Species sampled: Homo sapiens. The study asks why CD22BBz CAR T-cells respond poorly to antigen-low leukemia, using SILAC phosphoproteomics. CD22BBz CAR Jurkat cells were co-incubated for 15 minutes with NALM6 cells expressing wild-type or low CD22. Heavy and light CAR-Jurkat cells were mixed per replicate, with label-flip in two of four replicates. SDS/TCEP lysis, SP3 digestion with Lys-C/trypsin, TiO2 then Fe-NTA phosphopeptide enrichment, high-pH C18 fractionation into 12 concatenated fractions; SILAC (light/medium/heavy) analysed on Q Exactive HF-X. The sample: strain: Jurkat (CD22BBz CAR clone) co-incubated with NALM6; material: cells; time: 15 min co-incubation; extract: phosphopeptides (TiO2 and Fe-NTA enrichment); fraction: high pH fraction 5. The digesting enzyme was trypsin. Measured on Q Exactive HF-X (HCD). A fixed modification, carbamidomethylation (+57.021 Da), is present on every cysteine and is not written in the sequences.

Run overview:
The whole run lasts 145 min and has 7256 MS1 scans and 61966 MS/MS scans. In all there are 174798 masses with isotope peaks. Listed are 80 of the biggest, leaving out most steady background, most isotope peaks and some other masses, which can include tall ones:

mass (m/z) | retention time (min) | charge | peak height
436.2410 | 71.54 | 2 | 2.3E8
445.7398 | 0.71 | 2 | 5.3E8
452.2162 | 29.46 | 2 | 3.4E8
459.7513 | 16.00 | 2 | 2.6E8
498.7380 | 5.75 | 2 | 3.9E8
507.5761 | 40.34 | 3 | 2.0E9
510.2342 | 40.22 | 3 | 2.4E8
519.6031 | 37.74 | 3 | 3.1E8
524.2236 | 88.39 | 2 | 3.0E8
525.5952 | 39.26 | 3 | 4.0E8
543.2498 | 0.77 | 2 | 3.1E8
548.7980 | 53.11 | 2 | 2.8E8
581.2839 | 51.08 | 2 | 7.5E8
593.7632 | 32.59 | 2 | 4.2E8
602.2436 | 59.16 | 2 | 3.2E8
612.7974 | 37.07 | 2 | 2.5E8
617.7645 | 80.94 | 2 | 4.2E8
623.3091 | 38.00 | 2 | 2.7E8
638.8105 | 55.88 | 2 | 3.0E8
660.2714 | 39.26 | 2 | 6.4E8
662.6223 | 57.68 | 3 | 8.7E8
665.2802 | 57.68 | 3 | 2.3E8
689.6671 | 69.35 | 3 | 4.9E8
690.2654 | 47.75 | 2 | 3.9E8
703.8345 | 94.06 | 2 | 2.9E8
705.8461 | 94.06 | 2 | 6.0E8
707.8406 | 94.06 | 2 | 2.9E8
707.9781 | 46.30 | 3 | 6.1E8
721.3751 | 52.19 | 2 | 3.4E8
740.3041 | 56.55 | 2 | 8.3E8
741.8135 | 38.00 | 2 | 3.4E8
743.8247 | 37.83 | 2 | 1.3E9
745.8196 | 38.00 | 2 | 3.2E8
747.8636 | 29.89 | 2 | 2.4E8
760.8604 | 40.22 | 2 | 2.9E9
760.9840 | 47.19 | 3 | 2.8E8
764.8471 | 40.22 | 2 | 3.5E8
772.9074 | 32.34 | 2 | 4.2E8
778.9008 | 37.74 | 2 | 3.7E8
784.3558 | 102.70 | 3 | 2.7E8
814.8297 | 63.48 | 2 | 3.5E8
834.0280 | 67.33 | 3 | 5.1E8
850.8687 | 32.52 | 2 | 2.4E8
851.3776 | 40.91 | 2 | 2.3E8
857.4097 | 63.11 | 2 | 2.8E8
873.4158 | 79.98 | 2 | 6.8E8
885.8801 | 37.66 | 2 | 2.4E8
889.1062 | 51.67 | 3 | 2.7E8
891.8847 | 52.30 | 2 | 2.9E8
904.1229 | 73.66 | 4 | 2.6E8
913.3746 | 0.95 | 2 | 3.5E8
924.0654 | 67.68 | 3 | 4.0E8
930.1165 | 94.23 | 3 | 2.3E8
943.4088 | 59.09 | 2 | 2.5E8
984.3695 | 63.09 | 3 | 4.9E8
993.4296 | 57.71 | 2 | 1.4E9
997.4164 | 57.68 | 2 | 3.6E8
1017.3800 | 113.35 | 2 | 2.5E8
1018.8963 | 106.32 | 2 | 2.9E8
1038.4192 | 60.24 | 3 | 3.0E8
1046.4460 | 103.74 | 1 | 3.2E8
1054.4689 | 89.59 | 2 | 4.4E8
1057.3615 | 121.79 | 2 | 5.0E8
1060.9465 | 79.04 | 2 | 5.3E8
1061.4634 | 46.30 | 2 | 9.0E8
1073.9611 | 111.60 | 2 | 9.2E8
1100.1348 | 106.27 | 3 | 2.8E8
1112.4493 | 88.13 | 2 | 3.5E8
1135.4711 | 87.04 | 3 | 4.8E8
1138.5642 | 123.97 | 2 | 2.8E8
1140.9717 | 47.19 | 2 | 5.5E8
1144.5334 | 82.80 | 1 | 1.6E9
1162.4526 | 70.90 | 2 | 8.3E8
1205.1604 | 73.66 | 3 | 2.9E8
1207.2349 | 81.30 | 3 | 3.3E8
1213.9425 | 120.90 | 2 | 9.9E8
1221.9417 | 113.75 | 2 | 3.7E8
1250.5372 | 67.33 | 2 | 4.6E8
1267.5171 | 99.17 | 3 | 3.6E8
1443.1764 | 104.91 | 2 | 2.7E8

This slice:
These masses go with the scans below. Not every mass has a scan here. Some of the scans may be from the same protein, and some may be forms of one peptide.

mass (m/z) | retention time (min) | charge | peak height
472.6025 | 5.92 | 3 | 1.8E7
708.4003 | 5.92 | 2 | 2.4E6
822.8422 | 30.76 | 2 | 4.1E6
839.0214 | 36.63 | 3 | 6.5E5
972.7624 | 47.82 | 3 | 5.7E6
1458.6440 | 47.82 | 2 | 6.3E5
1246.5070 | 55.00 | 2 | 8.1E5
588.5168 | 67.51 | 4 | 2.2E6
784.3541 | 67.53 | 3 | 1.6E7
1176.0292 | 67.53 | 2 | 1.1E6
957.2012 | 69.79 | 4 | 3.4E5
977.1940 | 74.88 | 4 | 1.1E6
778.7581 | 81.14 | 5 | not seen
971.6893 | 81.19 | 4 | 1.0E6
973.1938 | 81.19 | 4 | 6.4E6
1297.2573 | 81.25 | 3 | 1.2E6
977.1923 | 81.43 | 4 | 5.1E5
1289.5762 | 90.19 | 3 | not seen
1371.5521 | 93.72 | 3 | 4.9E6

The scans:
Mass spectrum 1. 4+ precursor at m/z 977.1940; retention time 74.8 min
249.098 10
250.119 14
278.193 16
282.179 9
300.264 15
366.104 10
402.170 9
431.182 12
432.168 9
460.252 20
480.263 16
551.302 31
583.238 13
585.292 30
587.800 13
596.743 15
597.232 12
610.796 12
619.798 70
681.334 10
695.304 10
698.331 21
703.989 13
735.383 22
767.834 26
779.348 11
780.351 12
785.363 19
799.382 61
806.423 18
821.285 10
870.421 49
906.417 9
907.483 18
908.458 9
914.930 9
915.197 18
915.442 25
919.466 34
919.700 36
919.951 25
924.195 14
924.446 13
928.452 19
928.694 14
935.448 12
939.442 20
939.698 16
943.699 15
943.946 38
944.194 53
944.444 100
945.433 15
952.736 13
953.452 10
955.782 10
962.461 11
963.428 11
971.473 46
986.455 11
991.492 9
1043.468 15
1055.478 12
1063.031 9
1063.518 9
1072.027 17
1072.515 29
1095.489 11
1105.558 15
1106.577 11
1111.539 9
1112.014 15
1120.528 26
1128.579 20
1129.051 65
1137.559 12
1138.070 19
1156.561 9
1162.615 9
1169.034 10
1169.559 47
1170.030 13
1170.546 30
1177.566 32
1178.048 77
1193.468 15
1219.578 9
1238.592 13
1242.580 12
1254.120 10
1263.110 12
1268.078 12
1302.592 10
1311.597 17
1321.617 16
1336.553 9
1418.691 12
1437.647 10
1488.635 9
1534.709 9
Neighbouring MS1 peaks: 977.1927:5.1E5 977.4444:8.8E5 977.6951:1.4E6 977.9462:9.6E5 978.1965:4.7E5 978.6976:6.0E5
Fragment matches: 1178.048: b(22)-17^2+ | 619.798: y(12)-98^2+ | 799.382: y(7) | 870.421: y(8) | 1169.559: y(11) | 971.473: y(9) | 1177.566: b(22)-18^2+ | 551.302: y(5) | 585.292: y(11)^2+ | 1072.515: y(10) | 767.834: y(14)^2+ | 1120.528: y(32)^3+ | 735.383: y(7)-64 | 698.331: y(6) | 1138.070: b(22)-98^2+ 13C | 806.423: y(8)-64 | 480.263: y(4) | 596.743: b(11)-18^2+ | 1193.468: b(11)-17 | 945.433: b(26)^3+ | 1238.592: y(12)-98 | 597.232: b(11)-17^2+ | 1137.559: b(22)-98^2+ | 1055.478: y(10)-17 | 963.428: b(18)-17^2+ | 953.452: y(9)-18 | 1302.592: precursor^3+ | 366.104: PTS(ph) internal | 821.285: b(7)-17 | 695.304: b(13)-17^2+ | 249.098: b(2)-17 | 906.417: b(17)-17^2+ | 914.930: b(17)^2+ | 1336.553: y(12) | 1534.709: y(29)^2+ | 1488.635: b(14)-17
Proposed sequence: QHS(ph)NPGHAGPFPVVSVHNTTINPTS(ph)PTTATM(ox)ANANR(+6)
Assignment confidence: moderate
Also possible: QHSNPGHAGPFPVVS(ph)VHNTTINPTS(ph)PTTATM(ox)ANANR(+6) (very low)
Too few site-determining ions to place the modification firmly.
From: E3 ubiquitin-protein ligase TRIM33 (TRIM33, Q9UPN9), if the peptide is right

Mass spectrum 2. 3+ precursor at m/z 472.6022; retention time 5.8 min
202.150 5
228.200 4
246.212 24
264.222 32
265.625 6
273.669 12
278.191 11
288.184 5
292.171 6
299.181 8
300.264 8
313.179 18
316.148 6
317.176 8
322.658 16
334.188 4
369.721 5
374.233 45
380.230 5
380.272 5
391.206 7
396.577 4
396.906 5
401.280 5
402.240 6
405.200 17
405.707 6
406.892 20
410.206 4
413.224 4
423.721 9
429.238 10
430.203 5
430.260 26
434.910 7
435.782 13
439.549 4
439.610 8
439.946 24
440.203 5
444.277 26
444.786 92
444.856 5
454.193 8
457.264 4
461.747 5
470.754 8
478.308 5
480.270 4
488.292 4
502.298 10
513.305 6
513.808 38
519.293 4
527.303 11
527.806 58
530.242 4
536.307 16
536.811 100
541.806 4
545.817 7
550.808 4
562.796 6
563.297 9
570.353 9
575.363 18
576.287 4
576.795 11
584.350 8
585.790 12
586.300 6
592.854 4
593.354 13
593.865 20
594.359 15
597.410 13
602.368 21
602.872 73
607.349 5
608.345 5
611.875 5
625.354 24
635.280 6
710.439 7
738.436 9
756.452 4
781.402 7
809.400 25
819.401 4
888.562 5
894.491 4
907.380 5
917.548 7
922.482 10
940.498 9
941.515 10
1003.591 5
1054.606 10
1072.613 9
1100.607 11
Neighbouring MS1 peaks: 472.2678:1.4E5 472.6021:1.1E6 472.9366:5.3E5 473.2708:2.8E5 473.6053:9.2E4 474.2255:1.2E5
Fragment matches: 536.811: y(9)-98^2+ | 444.786: y(7)^2+ | 602.872: y(10)-98^2+ | 527.806: b(9)-98^2+ | 264.222: y(2) | 430.260: b(4)-98 | 246.212: b(2) | 439.946: precursor-98^3+ | 435.782: y(7)-18^2+ | 597.410: y(5) | 585.790: y(9)^2+ | 576.795: b(9)^2+ | 502.298: y(8)^2+ | 1054.606: b(9)-98 | 1072.613: y(9)-98 | 584.350: b(10)-98^2+ | 434.910: y(10)^3+ | 917.548: b(8)-98 | 292.171: ER(+6) internal | 401.280: y(3) | 888.562: y(7) | 1003.591: y(8) | 380.272: y(6)^2+ | 410.206: b(6)^2+ | 334.188: PVH internal | 819.401: b(6) | 488.292: ER(+6)PV internal | 228.200: b(2)-18
Proposed sequence: LK(+4)S(ph)DER(+6)PVHIK(+4)
Assignment confidence: very high
From: E3 ubiquitin-protein ligase TRIM33 (TRIM33, Q9UPN9)

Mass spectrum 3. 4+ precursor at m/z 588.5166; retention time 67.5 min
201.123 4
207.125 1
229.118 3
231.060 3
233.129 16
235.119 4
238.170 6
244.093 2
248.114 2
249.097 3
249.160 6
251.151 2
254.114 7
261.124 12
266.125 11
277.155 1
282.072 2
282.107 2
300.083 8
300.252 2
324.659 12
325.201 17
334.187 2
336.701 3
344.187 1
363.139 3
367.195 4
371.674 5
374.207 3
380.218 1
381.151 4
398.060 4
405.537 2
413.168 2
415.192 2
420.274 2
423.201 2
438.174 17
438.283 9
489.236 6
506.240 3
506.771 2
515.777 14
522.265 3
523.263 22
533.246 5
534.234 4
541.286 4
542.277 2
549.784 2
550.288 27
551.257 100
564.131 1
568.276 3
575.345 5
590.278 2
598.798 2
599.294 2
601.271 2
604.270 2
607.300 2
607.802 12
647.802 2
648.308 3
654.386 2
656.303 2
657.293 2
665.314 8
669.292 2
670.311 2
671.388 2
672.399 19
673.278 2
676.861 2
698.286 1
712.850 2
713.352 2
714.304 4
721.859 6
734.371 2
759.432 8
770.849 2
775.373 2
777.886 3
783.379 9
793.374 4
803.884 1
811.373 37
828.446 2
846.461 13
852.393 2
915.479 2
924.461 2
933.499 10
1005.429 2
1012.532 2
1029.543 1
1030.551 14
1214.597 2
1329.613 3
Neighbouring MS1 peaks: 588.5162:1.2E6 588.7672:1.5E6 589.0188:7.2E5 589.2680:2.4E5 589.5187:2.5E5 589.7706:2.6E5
Fragment matches: 551.257: b(5) | 811.373: b(7) | 550.288: y(11)-98^2+ | 523.263: a(5) | 672.399: y(6) | 438.174: b(4) | 325.201: y(3) | 233.129: PY-28 internal | 1030.551: y(10) | 515.777: y(10)^2+ | 846.461: y(8) | 324.659: b(6)^2+ | 261.124: PY internal | 607.802: y(12)-98^2+ | 266.125: b(2) | 933.499: y(9) | 783.379: a(7) | 438.283: y(4) | 759.432: y(7) | 665.314: y(13)-98^2+ | 249.160: YI-28 internal | 721.859: y(14)-98^2+ | 238.170: y(2) | 489.236: PYID internal | 533.246: b(5)-18 | 575.345: y(5) | 235.119: PH internal | 714.304: y(13)^2+ | 201.123: LS internal | 381.151: b(3) | 398.060: DDS(ph) internal | 534.234: b(5)-17 | 363.139: b(3)-18 | 648.308: b(6) | 336.701: y(6)^2+ | 229.118: ID internal | 249.097: b(2)-17 | 1329.613: y(13)-98 | 231.060: DD internal | 522.265: PHLSS internal | 374.207: LPY internal | 506.771: y(10)-18^2+ | 654.386: y(6)-18 | 828.446: y(8)-18 | 1012.532: y(10)-18 | 770.849: y(14)^2+ | 915.479: y(9)-18 | 420.274: y(4)-18 | 924.461: b(8) | 248.114: b(2)-18 | 244.093: QD internal | 251.151: HL internal | 1214.597: y(12)-98 | 344.187: y(10)^3+ | 380.218: y(7)^2+ | 277.155: YI internal | 207.125: PH-28 internal
Proposed sequence: HQDGLPYIDDS(ph)PSSSPHLSSK(+4)
Assignment confidence: very high
From: Breakpoint cluster region protein (BCR, P11274)

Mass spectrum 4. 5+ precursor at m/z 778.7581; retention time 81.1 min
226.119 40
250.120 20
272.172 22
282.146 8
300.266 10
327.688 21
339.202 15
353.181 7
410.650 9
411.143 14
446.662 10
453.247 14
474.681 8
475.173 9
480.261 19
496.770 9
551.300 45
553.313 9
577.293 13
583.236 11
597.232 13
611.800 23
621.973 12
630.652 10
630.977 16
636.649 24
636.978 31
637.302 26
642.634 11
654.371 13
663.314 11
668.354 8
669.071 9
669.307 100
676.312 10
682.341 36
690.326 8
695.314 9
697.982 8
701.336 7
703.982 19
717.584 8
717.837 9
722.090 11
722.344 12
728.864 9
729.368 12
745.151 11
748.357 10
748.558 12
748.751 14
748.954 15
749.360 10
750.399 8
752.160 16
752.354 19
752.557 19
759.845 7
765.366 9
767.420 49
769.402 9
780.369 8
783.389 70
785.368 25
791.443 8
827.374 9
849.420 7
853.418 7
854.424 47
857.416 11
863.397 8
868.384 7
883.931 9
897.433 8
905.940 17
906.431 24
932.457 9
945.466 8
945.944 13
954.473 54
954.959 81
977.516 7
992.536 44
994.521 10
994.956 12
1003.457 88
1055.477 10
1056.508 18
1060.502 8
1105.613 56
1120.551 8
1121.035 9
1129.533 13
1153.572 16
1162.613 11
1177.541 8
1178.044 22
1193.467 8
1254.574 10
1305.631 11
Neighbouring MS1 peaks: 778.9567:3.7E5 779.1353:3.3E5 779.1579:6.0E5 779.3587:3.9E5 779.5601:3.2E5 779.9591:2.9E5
Fragment matches: 783.389: y(7) | 854.424: y(8) | 551.300: y(5) | 226.119: AGP internal | 682.341: y(6) | 611.800: y(12)-98^2+ | 1178.044: b(22)-17^2+ | 480.261: y(4) | 1056.508: y(10) | 1153.572: y(11) | 411.143: b(7)-17^2+ | 597.232: b(11)-17^2+ | 577.293: y(11)^2+ | 1129.533: b(21)^2+ | 857.416: b(24)^3+ | 1254.574: y(35)^3+ | 446.662: b(8)-17^2+ | 1121.035: b(21)-17^2+ | 410.650: b(7)-18^2+ | 765.366: y(7)-18 | 475.173: b(9)-17^2+ | 1177.541: b(22)-18^2+ | 474.681: b(9)-18^2+ | 1193.467: b(11)-17 | 868.384: b(9)-98 | 759.845: y(14)^2+
Proposed sequence: QHS(ph)NPGHAGPFPVVSVHNTTINPTS(ph)PTTATMANANR(+6)
Assignment confidence: moderate
Also possible: QHSNPGHAGPFPVVS(ph)VHNTTINPTS(ph)PTTATMANANR(+6) (very low)
Too few site-determining ions to place the modification firmly.
From: E3 ubiquitin-protein ligase TRIM33 (TRIM33, Q9UPN9), if the peptide is right

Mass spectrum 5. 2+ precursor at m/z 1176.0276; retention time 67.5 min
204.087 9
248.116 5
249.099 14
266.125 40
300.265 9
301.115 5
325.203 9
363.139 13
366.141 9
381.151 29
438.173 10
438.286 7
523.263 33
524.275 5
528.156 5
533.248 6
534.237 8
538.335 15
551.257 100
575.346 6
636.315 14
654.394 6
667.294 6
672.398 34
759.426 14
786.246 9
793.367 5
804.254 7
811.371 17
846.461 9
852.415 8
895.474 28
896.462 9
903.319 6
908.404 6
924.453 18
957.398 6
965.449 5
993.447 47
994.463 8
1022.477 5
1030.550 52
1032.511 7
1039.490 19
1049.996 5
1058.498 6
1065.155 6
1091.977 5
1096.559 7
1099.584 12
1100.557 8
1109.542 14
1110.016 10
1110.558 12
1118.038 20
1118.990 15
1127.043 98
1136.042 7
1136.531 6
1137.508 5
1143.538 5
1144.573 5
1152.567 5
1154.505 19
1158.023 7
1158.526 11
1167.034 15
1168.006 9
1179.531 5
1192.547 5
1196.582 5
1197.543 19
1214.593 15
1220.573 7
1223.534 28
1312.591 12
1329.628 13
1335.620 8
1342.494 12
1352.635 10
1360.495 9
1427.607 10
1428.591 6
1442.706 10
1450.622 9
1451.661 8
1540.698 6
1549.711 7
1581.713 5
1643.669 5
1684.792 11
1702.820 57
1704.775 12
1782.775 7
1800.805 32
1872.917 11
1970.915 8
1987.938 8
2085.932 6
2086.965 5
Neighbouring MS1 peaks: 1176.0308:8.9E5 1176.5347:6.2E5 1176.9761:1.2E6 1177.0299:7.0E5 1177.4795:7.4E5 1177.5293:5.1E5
The same neutral mass as scan 3, at another charge and at about the same time. Shared peaks include scan 3's b(8), y(3), y(4), y(5), y(6), y(7), y(8) and y(10).
Fragment matches: 551.257: b(5) | 1127.043: precursor-98^2+ | 1702.820: y(16)-98 | 1030.550: y(10) | 266.125: b(2) | 672.398: y(6) | 523.263: a(5) | 1800.805: y(16) | 381.151: b(3) | 1223.534: b(11)-98 | 1154.505: b(10) | 1197.543: y(11) | 1039.490: b(9) | 924.453: b(8) | 811.371: b(7) | 1214.593: y(12)-98 | 1167.034: precursor-18^2+ | 759.426: y(7) | 249.099: b(2)-17 | 363.139: b(3)-18 | 1329.628: y(13)-98 | 1099.584: y(11)-98 | 1312.591: y(12) | 1872.917: y(18)-98 | 438.173: b(4) | 1427.607: y(13) | 1442.706: y(14)-98 | 325.203: y(3) | 846.461: y(8) | 896.462: a(8) | 1970.915: y(18) | 1987.938: y(19)-98 | 534.237: b(5)-17 | 1782.775: y(16)-18 | 438.286: y(4) | 2085.932: y(19) | 908.404: b(17)-98^2+ | 957.398: b(17)^2+ | 1058.498: y(20)-98^2+ | 575.346: y(5) | 533.248: b(5)-18 | 1540.698: y(14) | 654.394: y(6)-18 | 1179.531: y(11)-18 | 793.367: b(7)-18 | 301.115: QDG internal | 248.116: b(2)-18
Proposed sequence: HQDGLPYIDDS(ph)PSSSPHLSSK(+4)
Assignment confidence: very high
From: Breakpoint cluster region protein (BCR, P11274)

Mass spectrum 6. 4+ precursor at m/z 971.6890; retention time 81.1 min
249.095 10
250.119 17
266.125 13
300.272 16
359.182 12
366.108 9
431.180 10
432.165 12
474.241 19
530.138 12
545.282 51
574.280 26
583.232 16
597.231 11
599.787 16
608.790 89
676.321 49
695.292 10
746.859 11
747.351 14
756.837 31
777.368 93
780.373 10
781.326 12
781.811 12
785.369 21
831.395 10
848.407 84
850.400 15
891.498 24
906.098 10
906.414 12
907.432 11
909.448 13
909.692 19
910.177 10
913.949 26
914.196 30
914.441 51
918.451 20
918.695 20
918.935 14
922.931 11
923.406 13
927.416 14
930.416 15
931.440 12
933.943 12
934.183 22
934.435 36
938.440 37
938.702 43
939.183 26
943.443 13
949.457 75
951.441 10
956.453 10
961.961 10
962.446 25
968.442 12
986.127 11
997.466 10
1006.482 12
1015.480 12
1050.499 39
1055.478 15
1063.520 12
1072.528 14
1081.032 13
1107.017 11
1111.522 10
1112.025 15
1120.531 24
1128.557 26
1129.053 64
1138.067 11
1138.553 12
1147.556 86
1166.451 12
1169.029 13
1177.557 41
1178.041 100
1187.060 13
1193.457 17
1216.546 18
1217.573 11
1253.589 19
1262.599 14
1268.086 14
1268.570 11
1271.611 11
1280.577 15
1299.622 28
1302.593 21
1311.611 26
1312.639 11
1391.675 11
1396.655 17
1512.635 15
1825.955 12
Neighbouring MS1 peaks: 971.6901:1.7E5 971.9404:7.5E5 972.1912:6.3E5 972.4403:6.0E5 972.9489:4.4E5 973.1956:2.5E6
Fragment matches: 1178.041: b(22)-17^2+ | 777.368: y(7) | 608.790: y(12)-98^2+ | 1147.556: y(11) | 848.407: y(8) | 949.457: y(9) | 545.282: y(5) | 676.321: y(6) | 1177.557: b(22)-18^2+ | 1050.499: y(10) | 756.837: y(14)^2+ | 574.280: y(11)^2+ | 962.446: y(18)-18^2+ | 1120.531: b(21)-18^2+ | 474.241: y(4) | 1193.457: b(11)-17 | 1512.635: y(14) | 266.125: b(2) | 931.440: y(9)-18 | 906.414: b(17)-17^2+ | 530.138: b(4)-17 | 597.231: b(11)-17^2+ | 695.292: b(13)-17^2+ | 249.095: b(2)-17 | 366.108: PTS(ph) internal
Proposed sequence: QHS(ph)NPGHAGPFPVVSVHNTTINPTS(ph)PTTATMANANR
Assignment confidence: low
Also possible: QHS(ph)NPGHAGPFPVVS(ph)VHNTTINPTSPTTATMANANR (very low); QHSNPGHAGPFPVVS(ph)VHNTTINPTS(ph)PTTATMANANR (very low)
Too few site-determining ions to place the modification firmly.
From: E3 ubiquitin-protein ligase TRIM33 (TRIM33, Q9UPN9), if the peptide is right

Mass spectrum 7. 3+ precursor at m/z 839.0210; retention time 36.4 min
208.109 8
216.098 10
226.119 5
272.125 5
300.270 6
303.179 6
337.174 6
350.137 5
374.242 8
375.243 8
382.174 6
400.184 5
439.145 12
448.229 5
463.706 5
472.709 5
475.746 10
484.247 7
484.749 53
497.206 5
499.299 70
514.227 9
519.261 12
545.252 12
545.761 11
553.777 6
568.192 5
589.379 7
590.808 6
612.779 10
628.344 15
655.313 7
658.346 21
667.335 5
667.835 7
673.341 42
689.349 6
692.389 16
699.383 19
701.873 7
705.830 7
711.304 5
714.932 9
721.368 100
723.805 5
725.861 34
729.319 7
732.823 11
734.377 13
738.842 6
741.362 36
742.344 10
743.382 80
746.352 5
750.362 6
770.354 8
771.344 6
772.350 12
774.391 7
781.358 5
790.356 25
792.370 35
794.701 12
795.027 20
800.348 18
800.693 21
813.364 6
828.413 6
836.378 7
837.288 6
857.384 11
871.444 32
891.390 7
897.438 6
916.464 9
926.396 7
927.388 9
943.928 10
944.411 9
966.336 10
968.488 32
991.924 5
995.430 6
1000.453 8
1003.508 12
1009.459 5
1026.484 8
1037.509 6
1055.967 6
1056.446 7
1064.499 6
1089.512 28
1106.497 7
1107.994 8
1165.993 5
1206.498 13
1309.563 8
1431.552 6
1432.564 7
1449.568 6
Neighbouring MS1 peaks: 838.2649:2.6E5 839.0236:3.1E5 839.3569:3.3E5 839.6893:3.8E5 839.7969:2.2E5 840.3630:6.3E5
Fragment matches: 484.749: y(8)^2+ | 673.341: y(5) | 968.488: y(8) | 871.444: y(7) | 1206.498: b(11) | 519.261: y(9)-98^2+ | 857.384: b(8) | 475.746: y(8)-18^2+ | 944.411: b(9) | 514.227: b(5) | 927.388: b(9)-17 | 1309.563: y(11) | 729.319: b(7) | 926.396: b(9)-18 | 774.391: y(6) | 337.174: y(5)^2+ | 1037.509: y(9)-98 | 382.174: b(4)-18 | 272.125: b(3) | 448.229: y(3) | 350.137: SFD internal | 711.304: b(7)-18 | 497.206: b(5)-17 | 1165.993: y(20)^2+ | 400.184: b(4) | 1009.459: y(18)-98^2+
Proposed sequence: SPSQNSQQSFDSSS(ph)PPTPQCHK(+4)
Assignment confidence: high
From: Breakpoint cluster region protein (BCR, P11274)

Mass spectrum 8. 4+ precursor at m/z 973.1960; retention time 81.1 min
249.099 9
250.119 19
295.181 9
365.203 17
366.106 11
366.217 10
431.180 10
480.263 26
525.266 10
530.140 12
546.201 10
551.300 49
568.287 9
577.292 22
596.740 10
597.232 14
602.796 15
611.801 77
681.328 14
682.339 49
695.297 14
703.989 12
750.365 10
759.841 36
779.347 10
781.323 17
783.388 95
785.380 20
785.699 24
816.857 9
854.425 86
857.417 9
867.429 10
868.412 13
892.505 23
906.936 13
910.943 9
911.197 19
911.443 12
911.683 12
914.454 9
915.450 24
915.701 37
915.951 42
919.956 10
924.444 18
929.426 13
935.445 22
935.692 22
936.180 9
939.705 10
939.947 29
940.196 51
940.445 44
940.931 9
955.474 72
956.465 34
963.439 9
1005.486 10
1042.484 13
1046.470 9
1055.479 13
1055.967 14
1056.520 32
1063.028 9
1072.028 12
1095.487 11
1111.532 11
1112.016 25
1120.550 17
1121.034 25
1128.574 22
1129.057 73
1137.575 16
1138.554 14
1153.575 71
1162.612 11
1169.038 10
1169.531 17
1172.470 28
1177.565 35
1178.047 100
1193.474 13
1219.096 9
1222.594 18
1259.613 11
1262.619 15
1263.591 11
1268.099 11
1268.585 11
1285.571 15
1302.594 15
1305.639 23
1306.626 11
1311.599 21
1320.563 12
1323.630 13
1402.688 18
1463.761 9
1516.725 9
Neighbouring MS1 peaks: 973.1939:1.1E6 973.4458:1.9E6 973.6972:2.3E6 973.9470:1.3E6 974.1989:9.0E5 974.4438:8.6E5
Fragment matches: 1178.047: b(22)-17^2+ | 783.388: y(7) | 854.425: y(8) | 611.801: y(12)-98^2+ | 955.474: y(9) | 1153.575: y(11) | 551.300: y(5) | 682.339: y(6) | 759.841: y(14)^2+ | 1056.520: y(10) | 480.263: y(4) | 577.292: y(11)^2+ | 1222.594: y(12)-98 | 597.232: b(11)-17^2+ | 695.297: b(13)-17^2+ | 1323.630: y(13)-98 | 530.140: b(4)-17 | 1320.563: y(12) | 366.106: PTS(ph) internal | 366.217: y(3) | 596.740: b(11)-18^2+ | 816.857: y(15)^2+ | 295.181: y(2) | 568.287: y(11)-18^2+ | 249.099: b(2)-17
Proposed sequence: QHS(ph)NPGHAGPFPVVSVHNTTINPTS(ph)PTTATMANANR(+6)
Assignment confidence: low
Also possible: QHSNPGHAGPFPVVS(ph)VHNTTINPTS(ph)PTTATMANANR(+6) (very low); QHSNPGHAGPFPVVSVHNT(ph)TINPTS(ph)PTTATMANANR(+6) (very low); QHSNPGHAGPFPVVSVHNTT(ph)INPTS(ph)PTTATMANANR(+6) (very low)
Too few site-determining ions to place the modification firmly.
From: E3 ubiquitin-protein ligase TRIM33 (TRIM33, Q9UPN9)

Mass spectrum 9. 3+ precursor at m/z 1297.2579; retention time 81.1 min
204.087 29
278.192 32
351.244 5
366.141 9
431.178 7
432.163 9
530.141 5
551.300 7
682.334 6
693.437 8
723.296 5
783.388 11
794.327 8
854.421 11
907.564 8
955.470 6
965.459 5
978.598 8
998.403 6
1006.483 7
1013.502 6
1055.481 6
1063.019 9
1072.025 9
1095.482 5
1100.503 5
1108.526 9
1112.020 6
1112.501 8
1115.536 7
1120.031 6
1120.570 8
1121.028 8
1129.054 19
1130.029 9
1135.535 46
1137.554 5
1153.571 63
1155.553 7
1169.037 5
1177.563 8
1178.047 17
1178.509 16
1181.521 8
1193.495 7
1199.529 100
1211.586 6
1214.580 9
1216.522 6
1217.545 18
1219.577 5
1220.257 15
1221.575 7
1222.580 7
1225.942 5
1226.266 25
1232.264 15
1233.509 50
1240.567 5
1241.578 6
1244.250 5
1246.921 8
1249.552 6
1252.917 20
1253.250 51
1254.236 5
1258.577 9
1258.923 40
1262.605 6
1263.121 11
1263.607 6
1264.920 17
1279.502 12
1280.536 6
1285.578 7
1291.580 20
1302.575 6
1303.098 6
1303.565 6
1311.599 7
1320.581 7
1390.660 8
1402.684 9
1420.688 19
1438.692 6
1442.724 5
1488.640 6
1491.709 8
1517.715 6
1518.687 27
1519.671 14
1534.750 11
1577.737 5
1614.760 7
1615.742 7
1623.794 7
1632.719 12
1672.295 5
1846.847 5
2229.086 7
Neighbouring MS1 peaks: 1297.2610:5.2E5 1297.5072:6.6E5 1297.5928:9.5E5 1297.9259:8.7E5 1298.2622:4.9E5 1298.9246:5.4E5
Fragment matches: 1153.571: y(11) | 1518.687: y(14) | 1291.580: precursor-17^3+ | 1420.688: y(14)-98 | 1178.047: b(22)-17^2+ | 1632.719: y(15) | 1534.750: y(15)-98 | 783.388: y(7) | 854.421: y(8) | 1177.563: b(22)-18^2+ | 1121.028: b(21)-17^2+ | 1112.501: b(11)-98 | 1222.580: y(12)-98 | 1285.578: b(24)^2+ | 1614.760: y(31)-18^2+ | 1623.794: y(31)^2+ | 551.300: y(5) | 1320.581: y(12) | 955.470: y(9) | 1303.565: y(12)-17 | 1302.575: y(12)-18 | 682.334: y(6) | 1517.715: y(29)-18^2+ | 1488.640: b(14)-17 | 1672.295: y(32)^2+ | 530.141: b(4)-17 | 965.459: y(18)-18^2+ | 1137.554: b(22)-98^2+ | 1846.847: y(17)
Proposed sequence: QHS(ph)NPGHAGPFPVVSVHNTTINPTS(ph)PTTATMANANR(+6)
Assignment confidence: high
From: E3 ubiquitin-protein ligase TRIM33 (TRIM33, Q9UPN9)

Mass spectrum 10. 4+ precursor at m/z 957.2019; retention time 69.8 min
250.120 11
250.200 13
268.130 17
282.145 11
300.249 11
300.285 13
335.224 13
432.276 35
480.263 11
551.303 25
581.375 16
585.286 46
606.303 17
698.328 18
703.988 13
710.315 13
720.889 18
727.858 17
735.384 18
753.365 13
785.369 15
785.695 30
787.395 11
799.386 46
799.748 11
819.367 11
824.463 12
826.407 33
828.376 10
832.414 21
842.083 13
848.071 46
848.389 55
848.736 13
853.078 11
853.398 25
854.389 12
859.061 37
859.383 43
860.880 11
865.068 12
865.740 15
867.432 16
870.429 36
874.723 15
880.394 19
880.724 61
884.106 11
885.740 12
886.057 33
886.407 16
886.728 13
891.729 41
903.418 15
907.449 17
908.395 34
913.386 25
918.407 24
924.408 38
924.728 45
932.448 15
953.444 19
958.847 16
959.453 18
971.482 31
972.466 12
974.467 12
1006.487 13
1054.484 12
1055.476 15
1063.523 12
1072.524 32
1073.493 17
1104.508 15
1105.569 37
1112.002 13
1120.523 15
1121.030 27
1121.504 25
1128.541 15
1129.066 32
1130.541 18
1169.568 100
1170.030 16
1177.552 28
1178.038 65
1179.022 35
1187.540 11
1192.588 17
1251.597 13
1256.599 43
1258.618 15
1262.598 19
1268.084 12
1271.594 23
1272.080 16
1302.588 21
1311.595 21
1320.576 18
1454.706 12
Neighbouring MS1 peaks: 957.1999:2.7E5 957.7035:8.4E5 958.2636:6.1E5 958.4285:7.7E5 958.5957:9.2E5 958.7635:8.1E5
Fragment matches: 1169.568: y(11) | 1178.038: b(22)-17^2+ | 585.286: y(11)^2+ | 799.386: y(7) | 1256.599: y(12) | 1105.569: y(11)-64 | 870.429: y(8) | 1072.524: y(10) | 971.482: y(9) | 1177.552: b(22)-18^2+ | 1121.030: b(21)-17^2+ | 551.303: y(5) | 853.398: y(8)-17 | 832.414: y(16)-18^2+ | 953.444: y(9)-18 | 735.384: y(7)-64 | 698.328: y(6) | 727.858: y(14)^2+ | 886.407: b(25)^3+ | 1120.523: b(21)-18^2+ | 1055.476: y(10)-17 | 1251.597: y(24)-17^2+ | 753.365: b(21)^3+ | 1454.706: y(14) | 1054.484: y(10)-18 | 1187.540: y(34)^3+ | 480.263: y(4)
Proposed sequence: QHS(ph)NPGHAGPFPVVSVHNTTINPTSPTTATM(ox)ANANR(+6)
Assignment confidence: low
Also possible: QHSNPGHAGPFPVVS(ph)VHNTTINPTSPTTATM(ox)ANANR(+6) (very low); QHSNPGHAGPFPVVSVHNT(ph)TINPTSPTTATM(ox)ANANR(+6) (very low); QHSNPGHAGPFPVVSVHNTT(ph)INPTSPTTATM(ox)ANANR(+6) (very low)
Too few site-determining ions to place the modification firmly.
From: E3 ubiquitin-protein ligase TRIM33 (TRIM33, Q9UPN9)

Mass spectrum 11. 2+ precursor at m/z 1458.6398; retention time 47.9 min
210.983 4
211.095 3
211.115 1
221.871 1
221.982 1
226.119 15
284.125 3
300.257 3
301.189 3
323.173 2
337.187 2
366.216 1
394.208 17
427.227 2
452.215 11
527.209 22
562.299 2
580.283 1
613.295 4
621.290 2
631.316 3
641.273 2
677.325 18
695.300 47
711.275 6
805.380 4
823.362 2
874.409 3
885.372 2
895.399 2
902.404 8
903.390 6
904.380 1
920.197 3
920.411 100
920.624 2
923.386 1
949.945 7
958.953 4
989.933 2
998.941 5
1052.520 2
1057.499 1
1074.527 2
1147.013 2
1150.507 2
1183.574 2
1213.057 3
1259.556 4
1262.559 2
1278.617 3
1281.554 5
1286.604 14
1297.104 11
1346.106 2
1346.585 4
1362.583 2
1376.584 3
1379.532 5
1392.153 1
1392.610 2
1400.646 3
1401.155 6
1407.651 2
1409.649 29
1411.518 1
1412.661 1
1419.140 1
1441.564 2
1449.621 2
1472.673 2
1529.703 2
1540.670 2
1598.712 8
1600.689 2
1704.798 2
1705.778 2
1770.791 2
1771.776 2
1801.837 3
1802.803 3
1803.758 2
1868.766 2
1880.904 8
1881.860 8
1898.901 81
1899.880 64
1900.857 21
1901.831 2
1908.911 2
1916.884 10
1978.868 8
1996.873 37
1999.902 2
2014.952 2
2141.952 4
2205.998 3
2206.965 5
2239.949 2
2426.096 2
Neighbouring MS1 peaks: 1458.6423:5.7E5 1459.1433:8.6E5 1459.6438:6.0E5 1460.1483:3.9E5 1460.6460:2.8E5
Fragment matches: 920.411: b(10) | 1898.901: y(19)-98 | 1996.873: y(19) | 1409.649: precursor-98^2+ | 527.209: PADGAD internal | 677.325: b(7) | 394.208: b(4) | 226.119: b(2) | 1297.104: y(27)-98^2+ | 452.215: PAPAD internal | 902.404: b(10)-18 | 1978.868: y(19)-18 | 949.945: y(19)-98^2+ | 903.390: b(10)-17 | 711.275: y(7) | 998.941: y(19)^2+ | 1259.556: b(26)-98^2+ | 2141.952: y(22)-98 | 805.380: b(9) | 613.295: y(7)-98 | 1376.584: y(13) | 284.125: PAD internal | 301.189: y(3) | 1278.617: y(13)-98 | 2205.998: b(22) | 1213.057: y(25)-98^2+ | 1801.837: y(18)-98 | 1150.507: y(11) | 1704.798: y(17)-98 | 621.290: PPPAEE internal | 2239.949: y(22) | 1540.670: b(16) | 1449.621: precursor-18^2+ | 1407.651: y(14)-98 | 1052.520: y(11)-98 | 323.173: b(3) | 1346.106: y(27)^2+ | 989.933: y(19)-18^2+ | 337.187: PAPA internal | 562.299: b(6) | 427.227: y(5)-98 | 366.216: a(4)
Proposed sequence: PQPAPADGADPPPAEEPEARPDGEGS(ph)PGK
Assignment confidence: very high
From: Breakpoint cluster region protein (BCR, P11274)

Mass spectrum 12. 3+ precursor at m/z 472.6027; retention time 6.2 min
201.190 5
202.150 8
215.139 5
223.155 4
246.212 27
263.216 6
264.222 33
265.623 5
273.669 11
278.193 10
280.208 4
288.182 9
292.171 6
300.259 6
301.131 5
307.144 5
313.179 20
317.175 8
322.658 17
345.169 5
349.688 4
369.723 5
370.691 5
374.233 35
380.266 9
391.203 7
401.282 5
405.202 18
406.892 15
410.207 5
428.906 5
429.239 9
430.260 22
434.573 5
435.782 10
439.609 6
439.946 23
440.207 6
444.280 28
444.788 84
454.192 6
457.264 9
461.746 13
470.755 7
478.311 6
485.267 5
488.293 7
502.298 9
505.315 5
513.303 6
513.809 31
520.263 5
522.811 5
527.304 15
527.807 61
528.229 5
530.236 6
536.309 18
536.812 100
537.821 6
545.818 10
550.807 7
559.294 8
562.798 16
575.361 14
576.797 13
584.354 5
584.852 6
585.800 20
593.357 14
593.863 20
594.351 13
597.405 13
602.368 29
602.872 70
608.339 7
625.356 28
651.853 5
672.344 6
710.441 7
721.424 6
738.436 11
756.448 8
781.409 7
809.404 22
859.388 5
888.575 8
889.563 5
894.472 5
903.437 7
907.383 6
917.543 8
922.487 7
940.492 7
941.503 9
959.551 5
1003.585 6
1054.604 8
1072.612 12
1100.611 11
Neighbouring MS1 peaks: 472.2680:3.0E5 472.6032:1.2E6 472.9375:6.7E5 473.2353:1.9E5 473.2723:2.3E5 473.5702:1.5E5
The same precursor as scan 2 and at about the same time. The peaks in common include scan 2's y(3), y(5), y(6)^2+, y(7), y(7)^2+, y(8), y(8)^2+ and y(9)^2+.
Fragment matches: 536.812: y(9)-98^2+ | 444.788: y(7)^2+ | 602.872: y(10)-98^2+ | 527.807: b(9)-98^2+ | 264.222: y(2) | 246.212: b(2) | 439.946: precursor-98^3+ | 430.260: b(4)-98 | 585.800: y(9)^2+ | 597.405: y(5) | 576.797: b(9)^2+ | 1072.612: y(9)-98 | 435.782: y(7)-18^2+ | 502.298: y(8)^2+ | 380.266: y(6)^2+ | 888.575: y(7) | 917.543: b(8)-98 | 1054.604: b(9)-98 | 559.294: b(5)-98 | 488.293: ER(+6)PV internal | 584.852: b(10)-98^2+ 13C | 1003.585: y(8) | 292.171: ER(+6) internal | 721.424: b(6)-98 | 584.354: b(10)-98^2+ | 528.229: b(4) | 401.282: y(3) | 651.853: y(10)^2+ | 410.207: b(6)^2+
Proposed sequence: LK(+4)S(ph)DER(+6)PVHIK(+4)
Assignment confidence: very high
From: E3 ubiquitin-protein ligase TRIM33 (TRIM33, Q9UPN9)

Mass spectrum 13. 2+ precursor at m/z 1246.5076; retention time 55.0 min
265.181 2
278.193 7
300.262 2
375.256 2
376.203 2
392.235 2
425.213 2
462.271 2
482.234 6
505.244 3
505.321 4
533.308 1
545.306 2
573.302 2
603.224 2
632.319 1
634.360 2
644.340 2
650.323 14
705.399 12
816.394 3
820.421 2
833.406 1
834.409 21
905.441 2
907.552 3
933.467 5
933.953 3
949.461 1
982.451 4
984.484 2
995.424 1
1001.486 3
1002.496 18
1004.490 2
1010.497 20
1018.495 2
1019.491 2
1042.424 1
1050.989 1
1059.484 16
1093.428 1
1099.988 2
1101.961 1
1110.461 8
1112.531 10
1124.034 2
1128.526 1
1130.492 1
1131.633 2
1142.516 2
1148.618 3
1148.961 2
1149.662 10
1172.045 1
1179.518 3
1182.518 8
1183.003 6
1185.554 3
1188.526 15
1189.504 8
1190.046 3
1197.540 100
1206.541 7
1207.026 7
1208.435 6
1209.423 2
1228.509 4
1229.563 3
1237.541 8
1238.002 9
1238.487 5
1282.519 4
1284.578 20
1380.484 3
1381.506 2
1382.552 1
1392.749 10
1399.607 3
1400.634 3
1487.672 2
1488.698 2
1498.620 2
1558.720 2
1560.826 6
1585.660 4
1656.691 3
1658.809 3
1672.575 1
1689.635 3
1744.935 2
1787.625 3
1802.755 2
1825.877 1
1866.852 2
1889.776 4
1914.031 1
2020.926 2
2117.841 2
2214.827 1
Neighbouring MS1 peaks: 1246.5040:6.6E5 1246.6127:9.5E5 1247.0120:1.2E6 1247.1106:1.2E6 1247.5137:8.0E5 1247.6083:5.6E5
Fragment matches: 1284.578: y(11) | 705.399: y(6) | 1112.531: y(9) | 1238.002: precursor-17^2+ | 1110.461: b(11)-98 | 278.193: y(2) | 1208.435: b(11) | 1282.519: b(13)-98 | 505.321: y(4) | 1889.776: y(17) | 1689.635: b(16)-98 | 1380.484: b(13) | 505.244: b(5)-98 | 1787.625: b(16) | 1399.607: y(12) | 820.421: y(7) | 392.235: y(3) | 376.203: b(4)-98 | 603.224: b(5) | 634.360: y(5) | 1802.755: y(16) | 995.424: b(10)-98 | 1672.575: b(15) | 949.461: y(8) | 2214.827: b(20)
Proposed sequence: GR(+6)S(ph)SESSCGVDGDYEDAELNPR(+6)
Assignment confidence: low
Also possible: GR(+6)SS(ph)ESSCGVDGDYEDAELNPR(+6) (low)
Too few site-determining ions to place the modification firmly.
From: Breakpoint cluster region protein (BCR, P11274)

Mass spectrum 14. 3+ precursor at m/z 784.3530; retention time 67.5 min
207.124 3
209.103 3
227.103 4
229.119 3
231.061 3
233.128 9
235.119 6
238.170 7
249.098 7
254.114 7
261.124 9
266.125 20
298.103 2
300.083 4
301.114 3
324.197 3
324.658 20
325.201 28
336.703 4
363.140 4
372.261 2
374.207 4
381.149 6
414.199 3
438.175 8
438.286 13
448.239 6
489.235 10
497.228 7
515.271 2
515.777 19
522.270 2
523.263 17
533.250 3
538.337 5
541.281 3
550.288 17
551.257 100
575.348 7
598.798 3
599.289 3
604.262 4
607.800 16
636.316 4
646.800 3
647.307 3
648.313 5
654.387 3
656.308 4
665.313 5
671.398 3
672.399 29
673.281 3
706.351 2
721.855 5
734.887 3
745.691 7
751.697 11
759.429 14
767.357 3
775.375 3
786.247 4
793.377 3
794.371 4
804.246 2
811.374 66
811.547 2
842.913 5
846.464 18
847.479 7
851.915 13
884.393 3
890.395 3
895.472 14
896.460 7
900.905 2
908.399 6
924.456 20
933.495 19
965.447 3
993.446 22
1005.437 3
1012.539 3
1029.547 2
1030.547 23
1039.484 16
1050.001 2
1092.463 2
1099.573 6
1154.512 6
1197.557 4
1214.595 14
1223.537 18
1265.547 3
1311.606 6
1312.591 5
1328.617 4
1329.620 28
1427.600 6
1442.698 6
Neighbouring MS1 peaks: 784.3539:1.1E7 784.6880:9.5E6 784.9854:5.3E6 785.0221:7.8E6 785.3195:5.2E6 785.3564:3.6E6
The same neutral mass as scan 3, in a different charge state and at about the same time. Recurring here: scan 3's y(5), y(6), y(6)^2+, y(7), y(8), y(9), y(10) and y(10)^2+.
Fragment matches: 551.257: b(5) | 811.374: b(7) | 672.399: y(6) | 1329.620: y(13)-98 | 325.201: y(3) | 1030.547: y(10) | 266.125: b(2) | 924.456: b(8) | 324.658: b(6)^2+ | 933.495: y(9) | 515.777: y(10)^2+ | 1223.537: b(11)-98 | 846.464: y(8) | 523.263: a(5) | 550.288: y(11)-98^2+ | 1039.484: b(9) | 607.800: y(12)-98^2+ | 1214.595: y(12)-98 | 759.429: y(7) | 438.286: y(4) | 851.915: y(16)-98^2+ | 751.697: precursor-98^3+ | 489.235: PYID internal | 261.124: PY internal | 233.128: PY-28 internal | 438.175: b(4) | 249.098: b(2)-17 | 575.348: y(5) | 896.460: a(8) | 238.170: y(2) | 1442.698: y(14)-98 | 1427.600: y(13) | 381.149: b(3) | 1154.512: b(10) | 1099.573: y(11)-98 | 235.119: PH internal | 908.399: b(17)-98^2+ | 648.313: b(6) | 721.855: y(14)-98^2+ | 665.313: y(13)-98^2+ | 374.207: LPY internal | 604.262: PYIDD internal | 363.140: b(3)-18 | 336.703: y(6)^2+ | 533.250: b(5)-18 | 231.061: DD internal | 229.119: ID internal | 414.199: QDGL internal | 301.114: QDG internal | 654.387: y(6)-18 | 1012.539: y(10)-18 | 207.124: PH-28 internal | 522.270: PHLSS internal | 900.905: y(16)^2+
Proposed sequence: HQDGLPYIDDS(ph)PSSSPHLSSK(+4)
Assignment confidence: very high
From: Breakpoint cluster region protein (BCR, P11274)

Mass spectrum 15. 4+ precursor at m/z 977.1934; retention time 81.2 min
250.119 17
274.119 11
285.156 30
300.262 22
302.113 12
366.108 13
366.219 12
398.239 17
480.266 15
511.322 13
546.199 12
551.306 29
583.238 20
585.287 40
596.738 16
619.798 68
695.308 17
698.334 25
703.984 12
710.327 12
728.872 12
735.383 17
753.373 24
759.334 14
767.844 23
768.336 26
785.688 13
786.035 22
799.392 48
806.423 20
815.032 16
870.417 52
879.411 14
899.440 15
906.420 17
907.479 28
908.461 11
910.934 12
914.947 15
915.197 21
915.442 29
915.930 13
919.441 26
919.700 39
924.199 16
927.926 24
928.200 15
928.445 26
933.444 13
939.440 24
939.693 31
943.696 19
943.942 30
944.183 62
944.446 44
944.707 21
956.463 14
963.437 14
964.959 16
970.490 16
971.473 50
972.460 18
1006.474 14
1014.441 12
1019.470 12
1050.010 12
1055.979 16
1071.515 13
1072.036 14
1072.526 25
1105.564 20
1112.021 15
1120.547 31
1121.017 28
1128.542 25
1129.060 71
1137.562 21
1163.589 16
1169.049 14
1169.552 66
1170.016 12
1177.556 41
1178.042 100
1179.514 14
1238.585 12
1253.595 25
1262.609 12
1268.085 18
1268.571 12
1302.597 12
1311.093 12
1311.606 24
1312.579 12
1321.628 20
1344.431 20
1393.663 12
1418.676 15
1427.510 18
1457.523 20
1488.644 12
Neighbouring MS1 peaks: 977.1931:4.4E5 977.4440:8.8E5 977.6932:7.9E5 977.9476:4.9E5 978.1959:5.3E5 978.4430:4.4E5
Fragment matches: 1178.042: b(22)-17^2+ | 619.798: y(12)-98^2+ | 1169.552: y(11) | 870.417: y(8) | 971.473: y(9) | 799.392: y(7) | 1177.556: b(22)-18^2+ | 585.287: y(11)^2+ | 1120.547: y(32)^3+ | 551.306: y(5) | 1121.017: b(21)-17^2+ | 907.479: y(9)-64 | 1072.526: y(10) | 698.334: y(6) | 753.373: b(21)^3+ | 767.844: y(14)^2+ | 1137.562: b(22)-98^2+ | 806.423: y(8)-64 | 906.420: b(17)-17^2+ | 695.308: b(13)-17^2+ | 596.738: b(11)-18^2+ | 899.440: y(25)^3+ | 480.266: y(4) | 963.437: b(18)-17^2+ | 759.334: y(14)-17^2+ | 933.444: y(18)-98^2+ | 366.108: PTS(ph) internal | 1488.644: b(14)-17 | 1238.585: y(12)-98 | 366.219: y(3) | 1302.597: precursor^3+
Proposed sequence: QHS(ph)NPGHAGPFPVVSVHNTTINPTS(ph)PTTATM(ox)ANANR(+6)
Assignment confidence: very low
Also possible: QHSNPGHAGPFPVVS(ph)VHNTTINPTS(ph)PTTATM(ox)ANANR(+6) (very low); QHSNPGHAGPFPVVSVHNTT(ph)INPTS(ph)PTTATM(ox)ANANR(+6) (very low); QHSNPGHAGPFPVVSVHNT(ph)TINPTS(ph)PTTATM(ox)ANANR(+6) (very low)
Too few site-determining ions to place the modification firmly.
From: E3 ubiquitin-protein ligase TRIM33 (TRIM33, Q9UPN9), if the peptide is right

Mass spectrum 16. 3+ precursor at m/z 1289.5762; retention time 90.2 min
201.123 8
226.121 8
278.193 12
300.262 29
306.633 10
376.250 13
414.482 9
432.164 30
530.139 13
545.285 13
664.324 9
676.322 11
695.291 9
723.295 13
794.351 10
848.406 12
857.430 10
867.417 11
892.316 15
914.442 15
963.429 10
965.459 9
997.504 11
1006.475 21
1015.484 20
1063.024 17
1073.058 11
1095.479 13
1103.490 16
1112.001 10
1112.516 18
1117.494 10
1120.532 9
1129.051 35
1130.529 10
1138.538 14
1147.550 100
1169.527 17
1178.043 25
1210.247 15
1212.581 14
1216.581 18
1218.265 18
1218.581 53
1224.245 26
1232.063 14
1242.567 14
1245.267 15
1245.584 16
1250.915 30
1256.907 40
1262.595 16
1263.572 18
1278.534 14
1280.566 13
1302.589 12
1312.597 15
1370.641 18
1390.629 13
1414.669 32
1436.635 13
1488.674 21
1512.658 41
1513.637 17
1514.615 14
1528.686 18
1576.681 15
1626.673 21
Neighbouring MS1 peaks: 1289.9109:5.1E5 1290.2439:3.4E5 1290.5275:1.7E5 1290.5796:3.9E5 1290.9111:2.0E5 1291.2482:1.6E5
Fragment matches: 1147.550: y(11) | 1512.658: y(14) | 1256.907: precursor-98^3+ | 1129.051: b(22)-98^2+ | 1414.669: y(14)-98 | 432.164: b(4)-98 | 1178.043: b(22)^2+ | 1626.673: y(15) | 1015.484: b(20)-98^2+ | 1112.516: b(21)-17^2+ | 1216.581: y(12)-98 | 1169.527: b(22)-17^2+ | 914.442: b(18)-98^2+ | 892.316: b(8) | 530.139: b(4) | 545.285: y(5) | 723.295: b(7)-98 | 1095.479: b(11)-98 | 848.406: y(8) | 676.322: y(6) | 1130.529: y(11)-17 | 857.430: b(17)-98^2+ | 1112.001: b(21)-18^2+ | 963.429: b(18)^2+ | 695.291: b(13)^2+ | 226.121: AGP internal
Proposed sequence: (pyro)-QHS(ph)NPGHAGPFPVVSVHNTTINPTS(ph)PTTATMANANR
Assignment confidence: high
From: E3 ubiquitin-protein ligase TRIM33 (TRIM33, Q9UPN9)

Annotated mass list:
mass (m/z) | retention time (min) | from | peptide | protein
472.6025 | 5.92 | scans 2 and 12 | LK(+4)S(ph)DER(+6)PVHIK(+4) | TRIM33
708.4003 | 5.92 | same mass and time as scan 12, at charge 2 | LK(+4)S(ph)DER(+6)PVHIK(+4) | TRIM33
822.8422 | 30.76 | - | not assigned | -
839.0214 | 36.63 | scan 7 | SPSQNSQQSFDSSS(ph)PPTPQCHK(+4) | BCR
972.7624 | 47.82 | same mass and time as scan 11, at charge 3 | PQPAPADGADPPPAEEPEARPDGEGS(ph)PGK | BCR
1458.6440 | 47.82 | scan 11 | PQPAPADGADPPPAEEPEARPDGEGS(ph)PGK | BCR
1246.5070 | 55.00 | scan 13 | GR(+6)S(ph)SESSCGVDGDYEDAELNPR(+6) (site uncertain) | BCR
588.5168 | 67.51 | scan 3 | HQDGLPYIDDS(ph)PSSSPHLSSK(+4) | BCR
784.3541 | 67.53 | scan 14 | HQDGLPYIDDS(ph)PSSSPHLSSK(+4) | BCR
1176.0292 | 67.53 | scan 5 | HQDGLPYIDDS(ph)PSSSPHLSSK(+4) | BCR
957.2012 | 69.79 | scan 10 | QHS(ph)NPGHAGPFPVVSVHNTTINPTSPTTATM(ox)ANANR(+6) (site uncertain) | TRIM33
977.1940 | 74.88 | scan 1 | QHS(ph)NPGHAGPFPVVSVHNTTINPTS(ph)PTTATM(ox)ANANR(+6) (uncertain) | TRIM33, if the peptide is right
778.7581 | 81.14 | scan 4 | QHS(ph)NPGHAGPFPVVSVHNTTINPTS(ph)PTTATMANANR(+6) (uncertain) | TRIM33, if the peptide is right
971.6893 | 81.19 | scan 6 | QHS(ph)NPGHAGPFPVVSVHNTTINPTS(ph)PTTATMANANR (uncertain) | TRIM33, if the peptide is right
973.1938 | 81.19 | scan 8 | QHS(ph)NPGHAGPFPVVSVHNTTINPTS(ph)PTTATMANANR(+6) (site uncertain) | TRIM33
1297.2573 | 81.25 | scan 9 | QHS(ph)NPGHAGPFPVVSVHNTTINPTS(ph)PTTATMANANR(+6) | TRIM33
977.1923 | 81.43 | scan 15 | QHS(ph)NPGHAGPFPVVSVHNTTINPTS(ph)PTTATM(ox)ANANR(+6) (only a guess) | TRIM33, if the peptide is right
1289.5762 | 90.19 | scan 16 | (pyro)-QHS(ph)NPGHAGPFPVVSVHNTTINPTS(ph)PTTATMANANR | TRIM33
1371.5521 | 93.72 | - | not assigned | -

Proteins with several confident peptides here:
- Scans 2, 8, 9, 10, 12 and 16: 2 peptides of E3 ubiquitin-protein ligase TRIM33 (TRIM33, Q9UPN9). These scans cover residues 620-655 and 1117-1127 of its 1127 residues. Scans 1, 4, 6 and 15 may belong here too.
- Scans 3, 5, 7, 11, 13 and 14: 4 peptides of Breakpoint cluster region protein (BCR, P11274). These scans cover residues 97-125, 233-254, 369-390 and 449-469 of its 1271 residues.